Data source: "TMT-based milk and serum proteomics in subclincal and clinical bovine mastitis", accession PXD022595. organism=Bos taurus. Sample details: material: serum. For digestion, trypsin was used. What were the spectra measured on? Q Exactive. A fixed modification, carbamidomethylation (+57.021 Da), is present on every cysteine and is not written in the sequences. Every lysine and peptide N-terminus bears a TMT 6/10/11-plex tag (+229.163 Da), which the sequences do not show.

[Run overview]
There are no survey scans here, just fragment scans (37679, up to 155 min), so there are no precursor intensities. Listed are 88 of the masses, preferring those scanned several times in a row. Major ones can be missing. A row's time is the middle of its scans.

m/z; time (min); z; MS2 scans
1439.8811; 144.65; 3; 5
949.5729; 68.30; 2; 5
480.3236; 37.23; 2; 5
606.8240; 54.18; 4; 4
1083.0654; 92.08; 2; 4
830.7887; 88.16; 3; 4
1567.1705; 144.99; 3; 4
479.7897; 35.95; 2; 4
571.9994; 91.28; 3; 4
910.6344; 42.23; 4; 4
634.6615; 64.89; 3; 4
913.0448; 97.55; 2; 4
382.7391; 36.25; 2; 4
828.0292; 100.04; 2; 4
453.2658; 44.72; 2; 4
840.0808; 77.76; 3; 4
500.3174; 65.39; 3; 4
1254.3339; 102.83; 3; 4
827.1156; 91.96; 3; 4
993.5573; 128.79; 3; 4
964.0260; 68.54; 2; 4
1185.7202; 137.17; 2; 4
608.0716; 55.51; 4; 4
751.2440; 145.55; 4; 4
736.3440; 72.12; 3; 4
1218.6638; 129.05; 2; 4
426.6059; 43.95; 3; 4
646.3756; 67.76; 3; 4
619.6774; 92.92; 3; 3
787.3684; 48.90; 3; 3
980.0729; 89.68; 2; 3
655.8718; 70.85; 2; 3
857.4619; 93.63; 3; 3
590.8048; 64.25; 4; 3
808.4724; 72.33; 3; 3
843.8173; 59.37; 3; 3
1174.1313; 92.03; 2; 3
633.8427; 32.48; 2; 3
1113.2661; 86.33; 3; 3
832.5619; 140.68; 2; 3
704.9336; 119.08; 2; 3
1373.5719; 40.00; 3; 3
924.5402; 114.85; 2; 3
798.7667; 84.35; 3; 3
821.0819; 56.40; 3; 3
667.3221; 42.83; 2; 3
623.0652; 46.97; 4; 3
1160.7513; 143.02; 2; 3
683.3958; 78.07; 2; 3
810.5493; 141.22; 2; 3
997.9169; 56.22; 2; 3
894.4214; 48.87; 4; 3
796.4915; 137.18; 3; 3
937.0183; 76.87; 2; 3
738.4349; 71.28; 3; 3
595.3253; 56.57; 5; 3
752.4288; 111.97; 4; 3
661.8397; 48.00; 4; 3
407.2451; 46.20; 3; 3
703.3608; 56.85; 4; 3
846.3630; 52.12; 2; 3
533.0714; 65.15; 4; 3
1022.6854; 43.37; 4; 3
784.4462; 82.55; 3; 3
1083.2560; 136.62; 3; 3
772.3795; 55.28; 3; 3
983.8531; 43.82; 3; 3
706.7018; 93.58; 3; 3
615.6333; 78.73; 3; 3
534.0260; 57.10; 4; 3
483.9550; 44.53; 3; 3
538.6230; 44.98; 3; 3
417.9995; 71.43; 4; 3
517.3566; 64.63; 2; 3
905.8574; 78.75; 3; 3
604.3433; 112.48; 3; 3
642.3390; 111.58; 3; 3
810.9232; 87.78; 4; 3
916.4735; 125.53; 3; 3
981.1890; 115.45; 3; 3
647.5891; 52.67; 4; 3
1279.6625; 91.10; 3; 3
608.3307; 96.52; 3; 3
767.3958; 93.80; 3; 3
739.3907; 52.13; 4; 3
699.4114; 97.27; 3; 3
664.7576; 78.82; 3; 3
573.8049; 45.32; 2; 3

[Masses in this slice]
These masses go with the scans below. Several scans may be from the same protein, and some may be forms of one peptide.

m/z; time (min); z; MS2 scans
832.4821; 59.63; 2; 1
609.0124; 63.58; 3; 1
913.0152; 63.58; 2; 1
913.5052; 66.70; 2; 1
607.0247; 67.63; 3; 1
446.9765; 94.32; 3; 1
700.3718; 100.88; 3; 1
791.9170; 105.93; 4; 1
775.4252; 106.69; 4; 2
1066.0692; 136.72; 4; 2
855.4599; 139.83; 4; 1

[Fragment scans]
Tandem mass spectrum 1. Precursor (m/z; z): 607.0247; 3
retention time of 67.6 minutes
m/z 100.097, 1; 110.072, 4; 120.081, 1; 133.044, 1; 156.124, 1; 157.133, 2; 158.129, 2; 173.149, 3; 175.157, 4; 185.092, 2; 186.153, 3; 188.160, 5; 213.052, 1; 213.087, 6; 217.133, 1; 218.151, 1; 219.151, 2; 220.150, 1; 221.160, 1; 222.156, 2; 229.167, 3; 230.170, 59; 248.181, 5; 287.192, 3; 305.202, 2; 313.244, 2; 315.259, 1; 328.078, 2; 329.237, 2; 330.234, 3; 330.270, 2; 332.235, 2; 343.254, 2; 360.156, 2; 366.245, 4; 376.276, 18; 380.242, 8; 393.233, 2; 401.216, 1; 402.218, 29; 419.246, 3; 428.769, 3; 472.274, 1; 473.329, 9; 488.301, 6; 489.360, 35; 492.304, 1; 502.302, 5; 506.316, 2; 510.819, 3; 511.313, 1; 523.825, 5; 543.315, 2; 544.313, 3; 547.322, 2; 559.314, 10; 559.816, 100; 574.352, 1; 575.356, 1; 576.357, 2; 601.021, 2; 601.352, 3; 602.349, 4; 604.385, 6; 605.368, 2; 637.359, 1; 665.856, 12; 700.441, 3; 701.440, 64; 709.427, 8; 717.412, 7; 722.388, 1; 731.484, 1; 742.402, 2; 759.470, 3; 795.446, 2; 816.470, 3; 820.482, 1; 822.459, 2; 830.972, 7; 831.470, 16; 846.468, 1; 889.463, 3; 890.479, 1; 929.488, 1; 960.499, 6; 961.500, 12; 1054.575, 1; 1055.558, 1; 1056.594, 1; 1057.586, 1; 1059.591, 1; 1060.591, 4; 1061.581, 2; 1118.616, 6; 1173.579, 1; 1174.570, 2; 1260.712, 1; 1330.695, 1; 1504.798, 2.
Candidate peptides:
  GDKPFDPDLK	almost certain, 99%
Ions assigned: imm F = 120.081, int DP-CO = 185.092, int DP = 213.087, whole tag = 230.170, b1 = 287.192, int PFD = 360.156, y1 = 376.276, b3²⁺ = 380.242, b2 = 402.218, b4²⁺ = 428.769, y2 = 489.360, b5²⁺ = 502.302, b6²⁺ = 559.816, parent-H2O³⁺ = 601.021, parent-NH3³⁺ = 601.352, y3 = 604.385, b8²⁺ = 665.856, y4 = 701.440, y8²⁺ = 709.427, int DKPF = 717.412, a3 = 731.484, b3 = 759.470, y5 = 816.470, y7 = 1060.591, b6 = 1118.616, b8 = 1330.695

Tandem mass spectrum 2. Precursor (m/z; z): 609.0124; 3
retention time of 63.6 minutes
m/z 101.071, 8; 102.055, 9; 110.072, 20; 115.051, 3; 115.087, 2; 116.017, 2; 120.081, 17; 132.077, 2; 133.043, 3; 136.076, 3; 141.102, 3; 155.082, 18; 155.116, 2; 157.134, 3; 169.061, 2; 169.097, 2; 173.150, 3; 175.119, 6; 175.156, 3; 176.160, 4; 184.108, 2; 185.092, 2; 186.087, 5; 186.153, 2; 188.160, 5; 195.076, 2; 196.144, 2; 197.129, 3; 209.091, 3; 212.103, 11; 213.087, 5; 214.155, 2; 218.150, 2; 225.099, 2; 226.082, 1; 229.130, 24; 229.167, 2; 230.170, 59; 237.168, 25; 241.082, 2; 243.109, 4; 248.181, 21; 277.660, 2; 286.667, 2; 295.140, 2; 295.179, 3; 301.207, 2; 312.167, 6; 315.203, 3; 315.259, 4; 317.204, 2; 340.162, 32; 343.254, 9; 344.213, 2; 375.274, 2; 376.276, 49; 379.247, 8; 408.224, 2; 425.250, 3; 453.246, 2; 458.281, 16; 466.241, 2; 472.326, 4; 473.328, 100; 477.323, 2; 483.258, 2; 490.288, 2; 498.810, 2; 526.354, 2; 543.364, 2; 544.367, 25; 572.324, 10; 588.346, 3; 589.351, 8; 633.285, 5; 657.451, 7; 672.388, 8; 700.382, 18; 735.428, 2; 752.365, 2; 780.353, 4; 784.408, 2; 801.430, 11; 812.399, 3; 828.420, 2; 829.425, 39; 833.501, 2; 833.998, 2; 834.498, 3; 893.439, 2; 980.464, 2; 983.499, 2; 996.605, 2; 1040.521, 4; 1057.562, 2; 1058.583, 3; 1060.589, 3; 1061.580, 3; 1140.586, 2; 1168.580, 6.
Candidate peptides:
  LDNQEPGGQIAPK	almost certain, 99%
Ions assigned: imm Q = 101.071, imm E = 102.055, int GG = 115.051, int AP-CO = 141.102, int PG = 155.082, int AP = 169.097, int GQ = 186.087, int PGG = 212.103, whole tag = 230.170, y2²⁺ = 237.168, int NQ = 243.109, a1 = 315.259, int PGGQ = 340.162, b1 = 343.254, y1 = 376.276, int PGGQI = 453.246, b2 = 458.281, y2 = 473.328, y8-NH3²⁺ = 490.288, y8²⁺ = 498.810, y3-H2O = 526.354, y3 = 544.367, b3 = 572.324, y4 = 657.451, a4 = 672.388, b4 = 700.382, a5 = 801.430, b5-NH3 = 812.399, b5 = 829.425, b7 = 983.499, y8 = 996.605, b8 = 1040.521, a9 = 1140.586, b9 = 1168.580

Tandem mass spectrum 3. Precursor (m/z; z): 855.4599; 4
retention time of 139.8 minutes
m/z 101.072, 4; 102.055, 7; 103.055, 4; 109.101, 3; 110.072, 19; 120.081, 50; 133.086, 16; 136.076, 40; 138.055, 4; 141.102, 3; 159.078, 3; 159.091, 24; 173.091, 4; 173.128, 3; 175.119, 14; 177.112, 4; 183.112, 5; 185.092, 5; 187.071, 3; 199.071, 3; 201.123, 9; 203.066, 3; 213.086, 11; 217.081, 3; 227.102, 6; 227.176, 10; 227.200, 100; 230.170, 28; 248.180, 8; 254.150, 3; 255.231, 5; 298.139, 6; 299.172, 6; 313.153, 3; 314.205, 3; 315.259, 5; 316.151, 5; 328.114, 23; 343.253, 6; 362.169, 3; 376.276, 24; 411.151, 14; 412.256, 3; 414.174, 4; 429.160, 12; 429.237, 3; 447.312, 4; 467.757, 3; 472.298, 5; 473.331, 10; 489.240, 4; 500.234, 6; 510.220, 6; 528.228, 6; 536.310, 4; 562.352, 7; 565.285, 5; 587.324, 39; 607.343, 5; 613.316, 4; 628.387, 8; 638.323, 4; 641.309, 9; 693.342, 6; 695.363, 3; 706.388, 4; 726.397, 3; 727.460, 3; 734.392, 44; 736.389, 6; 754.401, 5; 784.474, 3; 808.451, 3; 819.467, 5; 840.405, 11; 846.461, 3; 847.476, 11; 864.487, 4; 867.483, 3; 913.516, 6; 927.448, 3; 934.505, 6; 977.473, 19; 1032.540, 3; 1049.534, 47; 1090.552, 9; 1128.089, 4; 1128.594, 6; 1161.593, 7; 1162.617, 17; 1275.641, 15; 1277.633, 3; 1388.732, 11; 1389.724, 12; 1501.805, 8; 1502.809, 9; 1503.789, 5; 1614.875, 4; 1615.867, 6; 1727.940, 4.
Candidate peptides:
  IEDFLSDLPDDTVLLLLNAIHFQGFWR picked at isotope +2	almost certain, 99%
Ions assigned: imm Q = 101.072, imm E = 102.055, imm H = 110.072, imm F = 120.081, imm W = 159.091, int LS-CO = 173.128, y1 = 175.119, int LS-H2O = 183.112, int PD-CO = 185.092, int DT-H2O = 199.071, int LS = 201.123, int SD = 203.066, int PD = 213.086, int DT = 217.081, int LL = 227.176, whole tag = 230.170, int LSD-H2O = 298.139, int LNA = 299.172, int TVL = 314.205, a1 = 315.259, int LSD = 316.151, int PDD = 328.114, b1 = 343.253, int LLNA = 412.256, int PDDT = 429.160, int LSDL = 429.237, b2 = 472.298, y7²⁺ = 489.240, int PDDTV = 528.228, y4 = 565.285, b3 = 587.324, y10²⁺ = 638.323, int PDDTVL = 641.309, y5 = 693.342, b4 = 734.392, y6 = 840.405, b5 = 847.476, y14²⁺ = 864.487, b6 = 934.505, y7 = 977.473, b7 = 1049.534, y8 = 1090.552, y19²⁺ = 1128.089, y19²⁺ isotope = 1128.594, y9 = 1161.593, b8 = 1162.617, y10 = 1275.641, y11 = 1388.732, y11 isotope = 1389.724, y12 = 1501.805, y12 isotope = 1502.809, y13 = 1614.875, y13 isotope = 1615.867

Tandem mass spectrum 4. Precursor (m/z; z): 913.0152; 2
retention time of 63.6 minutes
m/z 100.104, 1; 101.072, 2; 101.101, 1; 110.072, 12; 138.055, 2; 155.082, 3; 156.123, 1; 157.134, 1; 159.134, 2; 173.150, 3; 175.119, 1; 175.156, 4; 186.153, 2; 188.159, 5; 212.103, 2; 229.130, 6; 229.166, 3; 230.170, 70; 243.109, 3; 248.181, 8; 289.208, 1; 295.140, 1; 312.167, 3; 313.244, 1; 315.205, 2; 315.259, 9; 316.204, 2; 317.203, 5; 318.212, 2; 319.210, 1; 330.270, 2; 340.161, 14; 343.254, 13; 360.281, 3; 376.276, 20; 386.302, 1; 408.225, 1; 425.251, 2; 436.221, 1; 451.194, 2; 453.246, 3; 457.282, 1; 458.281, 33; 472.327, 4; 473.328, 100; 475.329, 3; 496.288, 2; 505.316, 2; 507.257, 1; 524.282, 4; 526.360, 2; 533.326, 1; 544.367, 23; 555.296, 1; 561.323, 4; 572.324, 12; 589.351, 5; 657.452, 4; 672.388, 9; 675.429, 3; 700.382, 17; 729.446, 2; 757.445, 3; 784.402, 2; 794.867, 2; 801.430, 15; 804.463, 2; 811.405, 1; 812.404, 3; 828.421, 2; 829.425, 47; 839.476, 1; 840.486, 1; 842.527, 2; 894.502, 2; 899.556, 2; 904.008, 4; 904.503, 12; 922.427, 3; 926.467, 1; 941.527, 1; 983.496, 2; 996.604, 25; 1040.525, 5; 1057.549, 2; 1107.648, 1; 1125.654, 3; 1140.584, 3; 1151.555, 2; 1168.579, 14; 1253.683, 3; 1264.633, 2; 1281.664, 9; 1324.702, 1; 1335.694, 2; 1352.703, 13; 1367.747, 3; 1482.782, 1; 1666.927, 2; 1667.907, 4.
The same neutral mass as scan 2, at another charge and at about the same time. Recurring here: that scan's b7, b8, b9, y1, y2, y3, y4 and y8.
Candidate peptides:
  LDNQEPGGQIAPK	almost certain, 99%
Ions assigned: imm Q = 101.072, int PG = 155.082, int PGG = 212.103, whole tag = 230.170, int NQ = 243.109, a1 = 315.259, int PGGQ = 340.161, b1 = 343.254, y1 = 376.276, int PGGQI = 453.246, b2 = 458.281, y2 = 473.328, int PGGQIA = 524.282, y3 = 544.367, b3-NH3 = 555.296, b3 = 572.324, y4 = 657.452, a4 = 672.388, b4 = 700.382, a5 = 801.430, b5-NH3 = 812.404, b5 = 829.425, y6 = 842.527, y7 = 899.556, parent-H2O²⁺ = 904.008, parent-NH3²⁺ = 904.503, b7 = 983.496, y8 = 996.604, b8 = 1040.525, y9 = 1125.654, a9 = 1140.584, b9-NH3 = 1151.555, b9 = 1168.579, b10-NH3 = 1264.633, b10 = 1281.664, a11 = 1324.702, b11 = 1352.703, y11 = 1367.747, y12 = 1482.782

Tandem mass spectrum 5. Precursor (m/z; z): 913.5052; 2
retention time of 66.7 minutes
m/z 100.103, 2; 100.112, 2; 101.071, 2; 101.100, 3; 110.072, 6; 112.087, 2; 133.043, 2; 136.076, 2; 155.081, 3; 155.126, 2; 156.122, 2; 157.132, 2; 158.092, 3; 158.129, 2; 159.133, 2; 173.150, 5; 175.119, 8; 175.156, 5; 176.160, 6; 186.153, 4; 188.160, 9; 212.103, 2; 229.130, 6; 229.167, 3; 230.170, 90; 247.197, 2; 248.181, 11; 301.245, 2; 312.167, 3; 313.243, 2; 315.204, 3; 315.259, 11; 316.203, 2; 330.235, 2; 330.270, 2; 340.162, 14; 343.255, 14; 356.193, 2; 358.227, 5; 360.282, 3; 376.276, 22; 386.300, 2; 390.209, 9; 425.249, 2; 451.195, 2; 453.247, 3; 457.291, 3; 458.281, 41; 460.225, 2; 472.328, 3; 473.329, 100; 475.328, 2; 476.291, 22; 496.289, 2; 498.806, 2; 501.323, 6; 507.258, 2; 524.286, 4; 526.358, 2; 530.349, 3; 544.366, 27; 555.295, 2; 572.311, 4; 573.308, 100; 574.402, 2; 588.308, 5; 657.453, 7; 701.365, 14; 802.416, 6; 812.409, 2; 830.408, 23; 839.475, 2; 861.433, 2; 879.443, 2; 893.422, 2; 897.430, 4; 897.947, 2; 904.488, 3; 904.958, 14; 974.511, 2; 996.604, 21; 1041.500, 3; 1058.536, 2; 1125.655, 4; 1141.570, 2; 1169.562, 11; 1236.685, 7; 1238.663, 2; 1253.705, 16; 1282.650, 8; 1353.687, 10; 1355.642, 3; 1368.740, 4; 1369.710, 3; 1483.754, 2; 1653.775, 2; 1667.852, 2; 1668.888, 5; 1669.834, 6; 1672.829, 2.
Relative to scan 4, the neutral mass is about 0.98 Da heavier. Recurring here: that scan's b1, b2, y1, y2, y3, y4, y8 and y9. Moved by the same mass: that scan's b3 to 573.308, b4 to 701.365, b5 to 830.408, b8 to 1041.500, b9 to 1169.562.
Candidate peptides:
  LDN(+0.98)QEPGGQIAPK	almost certain, 99%
Ions assigned: imm Q = 101.071, int PG = 155.081, int PGG = 212.103, whole tag = 230.170, a1 = 315.259, int PGGQ = 340.162, b1 = 343.255, int GGQI = 356.193, y1 = 376.276, int PGGQI = 453.247, b2 = 458.281, y2 = 473.329, y8²⁺ = 498.806, int PGGQIA = 524.286, y3-H2O = 526.358, y3 = 544.366, b3-H2O = 555.295, b3 = 573.308, y4 = 657.453, b4 = 701.365, a5 = 802.416, b5 = 830.408, y8 = 996.604, b8 = 1041.500, y9 = 1125.655, a9 = 1141.570, b9 = 1169.562, y10-NH3 = 1236.685, y10 = 1253.705, b10 = 1282.650, b11 = 1353.687, y11 = 1368.740, y12 = 1483.754

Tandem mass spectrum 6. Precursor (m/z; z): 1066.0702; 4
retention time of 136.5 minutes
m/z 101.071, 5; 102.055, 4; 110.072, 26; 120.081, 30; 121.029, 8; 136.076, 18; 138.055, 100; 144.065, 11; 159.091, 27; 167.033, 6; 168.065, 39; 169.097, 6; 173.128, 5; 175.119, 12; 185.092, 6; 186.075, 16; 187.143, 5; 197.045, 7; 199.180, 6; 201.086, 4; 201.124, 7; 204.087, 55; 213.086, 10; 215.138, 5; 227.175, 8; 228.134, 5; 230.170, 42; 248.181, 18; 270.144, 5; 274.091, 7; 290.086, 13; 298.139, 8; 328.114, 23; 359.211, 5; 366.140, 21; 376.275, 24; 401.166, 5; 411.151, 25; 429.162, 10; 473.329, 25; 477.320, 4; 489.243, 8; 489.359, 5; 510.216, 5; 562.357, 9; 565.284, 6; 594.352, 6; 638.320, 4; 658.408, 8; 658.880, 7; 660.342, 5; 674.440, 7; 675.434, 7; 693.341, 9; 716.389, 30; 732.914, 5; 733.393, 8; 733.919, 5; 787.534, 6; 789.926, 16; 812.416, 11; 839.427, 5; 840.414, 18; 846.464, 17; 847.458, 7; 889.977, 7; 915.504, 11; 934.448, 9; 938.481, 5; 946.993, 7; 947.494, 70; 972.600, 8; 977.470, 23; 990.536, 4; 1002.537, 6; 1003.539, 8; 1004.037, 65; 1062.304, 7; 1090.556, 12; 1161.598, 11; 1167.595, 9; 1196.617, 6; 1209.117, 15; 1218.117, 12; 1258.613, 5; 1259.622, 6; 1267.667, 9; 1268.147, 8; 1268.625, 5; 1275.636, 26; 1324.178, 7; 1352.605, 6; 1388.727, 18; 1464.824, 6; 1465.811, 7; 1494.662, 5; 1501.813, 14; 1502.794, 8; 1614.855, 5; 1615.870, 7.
Candidate peptides:
  EATEGKIEDFLSDLPDDTVLLLLNAIHFQGFWR	almost certain, 99%
Ions assigned: imm Q = 101.071, imm E = 102.055, imm H = 110.072, imm F = 120.081, imm W = 159.091, int LS-CO = 173.128, y1 = 175.119, int PD-CO = 185.092, int LL-CO = 199.180, int LS = 201.124, int PD = 213.086, int LL = 227.175, int LN = 228.134, whole tag = 230.170, int PDD = 328.114, b1 = 359.211, int PDDT = 429.162, y7²⁺ = 489.243, y4 = 565.284, b7²⁺ = 594.352, y10²⁺ = 638.320, b8²⁺ = 658.880, b4 = 660.342, y5 = 693.341, b9²⁺ = 716.389, b10²⁺ = 789.926, y6 = 840.414, b11²⁺ = 846.464, b12²⁺ = 889.977, b13-H2O²⁺ = 938.481, b13²⁺ = 947.494, y7 = 977.470, b14²⁺ = 1004.037, y8 = 1090.556, y9 = 1161.598, b17²⁺ = 1167.595, b18-H2O²⁺ = 1209.117, b18²⁺ = 1218.117, y10-NH3 = 1258.613, y10-NH3 isotope = 1259.622, b19²⁺ = 1267.667, y10 = 1275.636, b20²⁺ = 1324.178, y11 = 1388.727, y12 = 1501.813

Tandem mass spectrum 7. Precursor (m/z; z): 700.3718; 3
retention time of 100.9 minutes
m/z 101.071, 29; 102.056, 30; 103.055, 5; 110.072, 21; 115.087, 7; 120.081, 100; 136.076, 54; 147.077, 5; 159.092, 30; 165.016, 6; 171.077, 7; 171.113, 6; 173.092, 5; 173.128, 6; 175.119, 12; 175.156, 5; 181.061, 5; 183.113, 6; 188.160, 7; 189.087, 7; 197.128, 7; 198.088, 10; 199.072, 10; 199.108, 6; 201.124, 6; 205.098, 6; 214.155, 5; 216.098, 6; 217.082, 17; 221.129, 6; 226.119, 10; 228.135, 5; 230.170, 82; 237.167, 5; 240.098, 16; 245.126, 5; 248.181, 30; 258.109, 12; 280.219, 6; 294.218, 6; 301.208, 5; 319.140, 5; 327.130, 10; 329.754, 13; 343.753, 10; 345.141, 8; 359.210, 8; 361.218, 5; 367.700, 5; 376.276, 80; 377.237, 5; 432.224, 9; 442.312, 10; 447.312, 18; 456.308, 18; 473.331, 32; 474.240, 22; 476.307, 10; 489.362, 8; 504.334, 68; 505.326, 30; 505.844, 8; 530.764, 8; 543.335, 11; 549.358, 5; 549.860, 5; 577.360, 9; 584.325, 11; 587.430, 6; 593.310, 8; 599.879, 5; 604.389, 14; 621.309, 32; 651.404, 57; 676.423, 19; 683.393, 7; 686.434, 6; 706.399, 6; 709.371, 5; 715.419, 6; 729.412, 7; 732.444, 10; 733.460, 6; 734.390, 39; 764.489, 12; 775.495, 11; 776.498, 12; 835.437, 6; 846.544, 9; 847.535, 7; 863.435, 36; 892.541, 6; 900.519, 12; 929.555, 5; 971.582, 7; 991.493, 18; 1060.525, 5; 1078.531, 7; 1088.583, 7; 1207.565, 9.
Candidate peptides:
  EDFLEQSEQLFGAK	almost certain, 99%
Ions assigned: imm Q = 101.071, imm E = 102.056, imm F = 120.081, whole tag = 230.170, int EQS-H2O = 327.130, int EQS = 345.141, b1 = 359.210, y1 = 376.276, y2 = 447.312, b2 = 474.240, y3 = 504.334, a3 = 593.310, b3 = 621.309, y4 = 651.404, a4 = 706.399, b4 = 734.390, y5 = 764.489, a5 = 835.437, b5 = 863.435, y6 = 892.541, b6 = 991.493, b7-H2O = 1060.525, b7 = 1078.531, b8 = 1207.565

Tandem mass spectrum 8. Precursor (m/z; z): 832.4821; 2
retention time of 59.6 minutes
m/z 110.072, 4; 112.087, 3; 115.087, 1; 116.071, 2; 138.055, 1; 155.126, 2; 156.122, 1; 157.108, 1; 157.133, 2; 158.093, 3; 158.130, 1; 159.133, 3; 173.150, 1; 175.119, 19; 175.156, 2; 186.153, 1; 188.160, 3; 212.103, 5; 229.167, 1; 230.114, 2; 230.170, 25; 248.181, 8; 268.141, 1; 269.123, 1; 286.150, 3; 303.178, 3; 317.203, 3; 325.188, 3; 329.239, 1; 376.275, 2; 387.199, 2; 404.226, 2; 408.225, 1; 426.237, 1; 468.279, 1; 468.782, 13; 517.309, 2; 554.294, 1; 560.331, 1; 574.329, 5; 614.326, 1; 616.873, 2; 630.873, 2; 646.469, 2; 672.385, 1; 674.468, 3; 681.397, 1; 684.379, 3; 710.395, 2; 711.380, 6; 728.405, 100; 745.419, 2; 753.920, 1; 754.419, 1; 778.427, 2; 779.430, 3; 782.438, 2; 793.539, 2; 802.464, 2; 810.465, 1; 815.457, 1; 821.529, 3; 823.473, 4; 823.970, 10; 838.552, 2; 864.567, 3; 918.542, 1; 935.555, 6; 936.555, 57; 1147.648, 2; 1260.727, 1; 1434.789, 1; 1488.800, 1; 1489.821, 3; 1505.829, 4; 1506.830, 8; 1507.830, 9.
Candidate peptides:
  SKFDPNLTQR	almost certain, 99%
Ions assigned: imm R-NH3 = 112.087, y1-H2O = 157.108, y1-NH3 = 158.093, y1 = 175.119, int PN = 212.103, int TQ = 230.114, whole tag = 230.170, y2-NH3 = 286.150, y2 = 303.178, b1 = 317.203, int PNL = 325.188, y3-NH3 = 387.199, y3 = 404.226, int PNLT = 426.237, y4 = 517.309, int PNLTQ = 554.294, b6²⁺ = 574.329, y5-NH3 = 614.326, b7²⁺ = 630.873, a2 = 646.469, b8-H2O²⁺ = 672.385, b2 = 674.468, b8²⁺ = 681.397, y6-H2O = 710.395, y6-NH3 = 711.380, y6 = 728.405, b9²⁺ = 745.419, a3 = 793.539, b3 = 821.529, parent-H2O²⁺ = 823.473, parent-NH3²⁺ = 823.970, b4-H2O = 918.542, b4 = 936.555, b6 = 1147.648, b7 = 1260.727

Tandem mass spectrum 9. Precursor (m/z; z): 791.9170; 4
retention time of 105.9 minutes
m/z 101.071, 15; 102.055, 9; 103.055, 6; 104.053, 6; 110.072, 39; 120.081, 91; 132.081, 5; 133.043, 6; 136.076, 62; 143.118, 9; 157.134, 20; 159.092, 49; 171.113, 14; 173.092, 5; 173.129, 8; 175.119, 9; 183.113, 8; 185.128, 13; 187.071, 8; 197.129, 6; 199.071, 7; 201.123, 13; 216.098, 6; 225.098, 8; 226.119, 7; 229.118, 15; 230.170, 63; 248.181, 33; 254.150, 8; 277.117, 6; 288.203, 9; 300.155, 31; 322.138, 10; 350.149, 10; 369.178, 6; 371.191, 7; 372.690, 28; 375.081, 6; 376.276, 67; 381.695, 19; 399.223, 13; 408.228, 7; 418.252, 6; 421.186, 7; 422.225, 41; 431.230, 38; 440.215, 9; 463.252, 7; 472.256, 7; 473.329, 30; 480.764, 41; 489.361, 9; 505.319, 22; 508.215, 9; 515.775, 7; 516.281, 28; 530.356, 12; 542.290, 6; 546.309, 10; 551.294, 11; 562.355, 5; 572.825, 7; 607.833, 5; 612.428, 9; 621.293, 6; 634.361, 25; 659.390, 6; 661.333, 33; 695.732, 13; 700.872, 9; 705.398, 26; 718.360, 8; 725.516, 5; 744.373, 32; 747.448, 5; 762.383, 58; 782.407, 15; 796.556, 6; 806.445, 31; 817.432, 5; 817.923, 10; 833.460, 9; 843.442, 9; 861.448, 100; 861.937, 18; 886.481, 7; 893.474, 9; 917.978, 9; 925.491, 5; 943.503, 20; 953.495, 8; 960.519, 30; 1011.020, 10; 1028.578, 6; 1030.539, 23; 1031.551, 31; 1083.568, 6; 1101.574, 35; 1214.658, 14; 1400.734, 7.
Candidate peptides:
  STQDTVVALDALSAYWIASHTAEEK	more likely than not, 75%
  anything else	less likely, 25%
Ions assigned: imm Q = 101.071, imm E = 102.055, imm H = 110.072, imm Y = 136.076, int VA-CO = 143.118, int AL-CO = 157.134, imm W = 159.092, int VA = 171.113, int TA = 173.092, int TV-CO = 173.129, int TV-H2O = 183.113, int AL = 185.128, int DA = 187.071, int TV = 201.123, int SH = 225.098, int LD = 229.118, whole tag = 230.170, int ALD = 300.155, int SAY = 322.138, int YW = 350.149, int ALDA = 371.191, y1 = 376.276, int VALD = 399.223, b2 = 418.252, int AYW = 421.186, y6-H2O²⁺ = 463.252, y6²⁺ = 472.256, y2 = 505.319, int SAYW = 508.215, y7²⁺ = 515.775, y8-H2O²⁺ = 542.290, b3 = 546.309, y8²⁺ = 551.294, y9²⁺ = 607.833, y3 = 634.361, b4 = 661.333, y10²⁺ = 700.872, y4 = 705.398, b5-H2O = 744.373, b5 = 762.383, y11²⁺ = 782.407, y5 = 806.445, y12²⁺ = 817.923, a6 = 833.460, b6-H2O = 843.442, b6 = 861.448, y14²⁺ = 917.978, y6-H2O = 925.491, y6 = 943.503, y15²⁺ = 953.495, b7 = 960.519, y16²⁺ = 1011.020, y7 = 1030.539, b8 = 1031.551, y8-H2O = 1083.568, y8 = 1101.574, y9 = 1214.658, y10 = 1400.734

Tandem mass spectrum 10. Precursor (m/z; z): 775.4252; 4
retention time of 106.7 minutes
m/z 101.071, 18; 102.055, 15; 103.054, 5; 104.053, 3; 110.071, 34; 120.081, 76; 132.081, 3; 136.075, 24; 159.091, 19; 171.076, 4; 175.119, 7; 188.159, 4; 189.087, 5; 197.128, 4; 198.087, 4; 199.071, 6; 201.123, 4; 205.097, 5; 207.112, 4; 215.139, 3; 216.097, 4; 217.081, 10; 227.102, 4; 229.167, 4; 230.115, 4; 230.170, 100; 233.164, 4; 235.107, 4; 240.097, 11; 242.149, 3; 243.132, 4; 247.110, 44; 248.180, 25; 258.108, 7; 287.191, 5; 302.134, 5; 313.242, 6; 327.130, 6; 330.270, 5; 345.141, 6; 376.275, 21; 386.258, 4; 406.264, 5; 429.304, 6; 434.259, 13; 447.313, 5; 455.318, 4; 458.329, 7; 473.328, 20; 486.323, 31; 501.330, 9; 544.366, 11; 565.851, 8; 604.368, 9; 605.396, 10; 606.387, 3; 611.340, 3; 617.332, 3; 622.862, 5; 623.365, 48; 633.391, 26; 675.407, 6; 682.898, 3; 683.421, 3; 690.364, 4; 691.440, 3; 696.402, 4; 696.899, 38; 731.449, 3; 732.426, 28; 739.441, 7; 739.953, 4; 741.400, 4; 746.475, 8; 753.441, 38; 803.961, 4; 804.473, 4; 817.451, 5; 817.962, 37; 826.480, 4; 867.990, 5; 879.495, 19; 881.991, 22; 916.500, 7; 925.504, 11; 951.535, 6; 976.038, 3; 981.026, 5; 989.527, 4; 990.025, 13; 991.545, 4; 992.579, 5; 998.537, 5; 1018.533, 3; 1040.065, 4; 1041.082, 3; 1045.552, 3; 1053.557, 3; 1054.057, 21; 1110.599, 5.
Candidate peptides:
  GFPIKEDFLEQSEQLFGAKPM	almost certain, 99%
Ions assigned: imm Q = 101.071, imm E = 102.055, imm M = 104.053, imm F = 120.081, int SE-CO = 189.087, int QS-H2O = 198.087, int SE-H2O = 199.071, int FG = 205.097, int LE-CO = 215.139, int QS = 216.097, int SE = 217.081, int EQ-CO = 230.115, whole tag = 230.170, int EQ-H2O = 240.097, int QL = 242.149, int LE = 243.132, y2 = 247.110, int EQ = 258.108, b1 = 287.191, int EQS-H2O = 327.130, int EQS = 345.141, a2 = 406.264, int AK = 429.304, b2 = 434.259, int KP = 455.318, int GAK = 486.323, b5²⁺ = 501.330, b6²⁺ = 565.851, y3 = 604.368, b7²⁺ = 623.365, int FGAK = 633.391, y4 = 675.407, b8²⁺ = 696.899, y5 = 732.426, b9²⁺ = 753.441, b10²⁺ = 817.962, y6 = 879.495, b11²⁺ = 881.991, b12-H2O²⁺ = 916.500, b12²⁺ = 925.504, b19³⁺ = 951.535, b13-H2O²⁺ = 981.026, b13²⁺ = 990.025, y7 = 992.579, b14-NH3²⁺ = 1045.552, b14²⁺ = 1054.057, b15²⁺ = 1110.599

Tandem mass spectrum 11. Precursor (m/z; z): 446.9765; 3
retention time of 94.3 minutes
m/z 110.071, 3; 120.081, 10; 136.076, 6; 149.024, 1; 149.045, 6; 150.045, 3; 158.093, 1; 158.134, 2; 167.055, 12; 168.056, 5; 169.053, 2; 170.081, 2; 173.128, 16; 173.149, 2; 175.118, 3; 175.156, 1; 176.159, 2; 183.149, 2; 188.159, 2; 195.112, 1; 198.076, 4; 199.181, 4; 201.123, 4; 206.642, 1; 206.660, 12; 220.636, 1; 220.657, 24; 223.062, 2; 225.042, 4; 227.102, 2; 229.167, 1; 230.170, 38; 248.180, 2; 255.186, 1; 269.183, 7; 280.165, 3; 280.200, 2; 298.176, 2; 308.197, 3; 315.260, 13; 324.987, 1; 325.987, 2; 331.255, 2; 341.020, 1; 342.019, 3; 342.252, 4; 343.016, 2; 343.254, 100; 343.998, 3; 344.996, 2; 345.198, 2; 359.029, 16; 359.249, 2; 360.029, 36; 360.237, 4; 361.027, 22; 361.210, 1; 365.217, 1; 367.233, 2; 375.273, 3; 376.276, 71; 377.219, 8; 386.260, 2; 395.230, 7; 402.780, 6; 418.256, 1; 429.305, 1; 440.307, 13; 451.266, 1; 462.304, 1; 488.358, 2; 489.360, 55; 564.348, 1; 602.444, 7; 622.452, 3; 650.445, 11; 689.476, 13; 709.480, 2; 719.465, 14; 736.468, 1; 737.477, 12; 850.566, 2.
Candidate peptides:
  LPPLSLLK	almost certain, 99%
Ions assigned: int LS-CO = 173.128, int PP = 195.112, int LS = 201.123, whole tag = 230.170, int PLS-H2O = 280.165, int PLS = 298.176, int PPL = 308.197, a1 = 315.260, b1 = 343.254, y1-NH3 = 359.249, y1 = 376.276, int PPLS = 395.230, b2 = 440.307, y2 = 489.360, y3 = 602.444, a4 = 622.452, b4 = 650.445, y4 = 689.476, a5 = 709.480, b5-H2O = 719.465, b5 = 737.477, b6 = 850.566

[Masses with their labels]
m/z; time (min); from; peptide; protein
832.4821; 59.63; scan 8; SKFDPNLTQR; SERPINF2
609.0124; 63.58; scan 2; LDNQEPGGQIAPK; SERPINF2
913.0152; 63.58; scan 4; LDNQEPGGQIAPK; SERPINF2
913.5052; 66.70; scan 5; LDN(+0.98)QEPGGQIAPK; SERPINF2
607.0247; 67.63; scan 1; GDKPFDPDLK; SERPINF2
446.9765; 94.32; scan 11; LPPLSLLK; SERPINF2
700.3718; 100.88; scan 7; EDFLEQSEQLFGAK; SERPINF2
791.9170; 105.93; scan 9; STQDTVVALDALSAYWIASHTAEEK (uncertain); -
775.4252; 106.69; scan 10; GFPIKEDFLEQSEQLFGAKPM; SERPINF2
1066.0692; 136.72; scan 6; EATEGKIEDFLSDLPDDTVLLLLNAIHFQGFWR; SERPINF2
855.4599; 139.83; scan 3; IEDFLSDLPDDTVLLLLNAIHFQGFWR picked at isotope +2; SERPINF2

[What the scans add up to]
- Scans 1, 2, 3, 4, 5, 6, 7, 8, 10 and 11: 8 peptides of Alpha-2-antiplasmin (SERPINF2, P28800). These scans cover residues 45-65, 172-192, 211-253 and 467-476 of its 492 residues.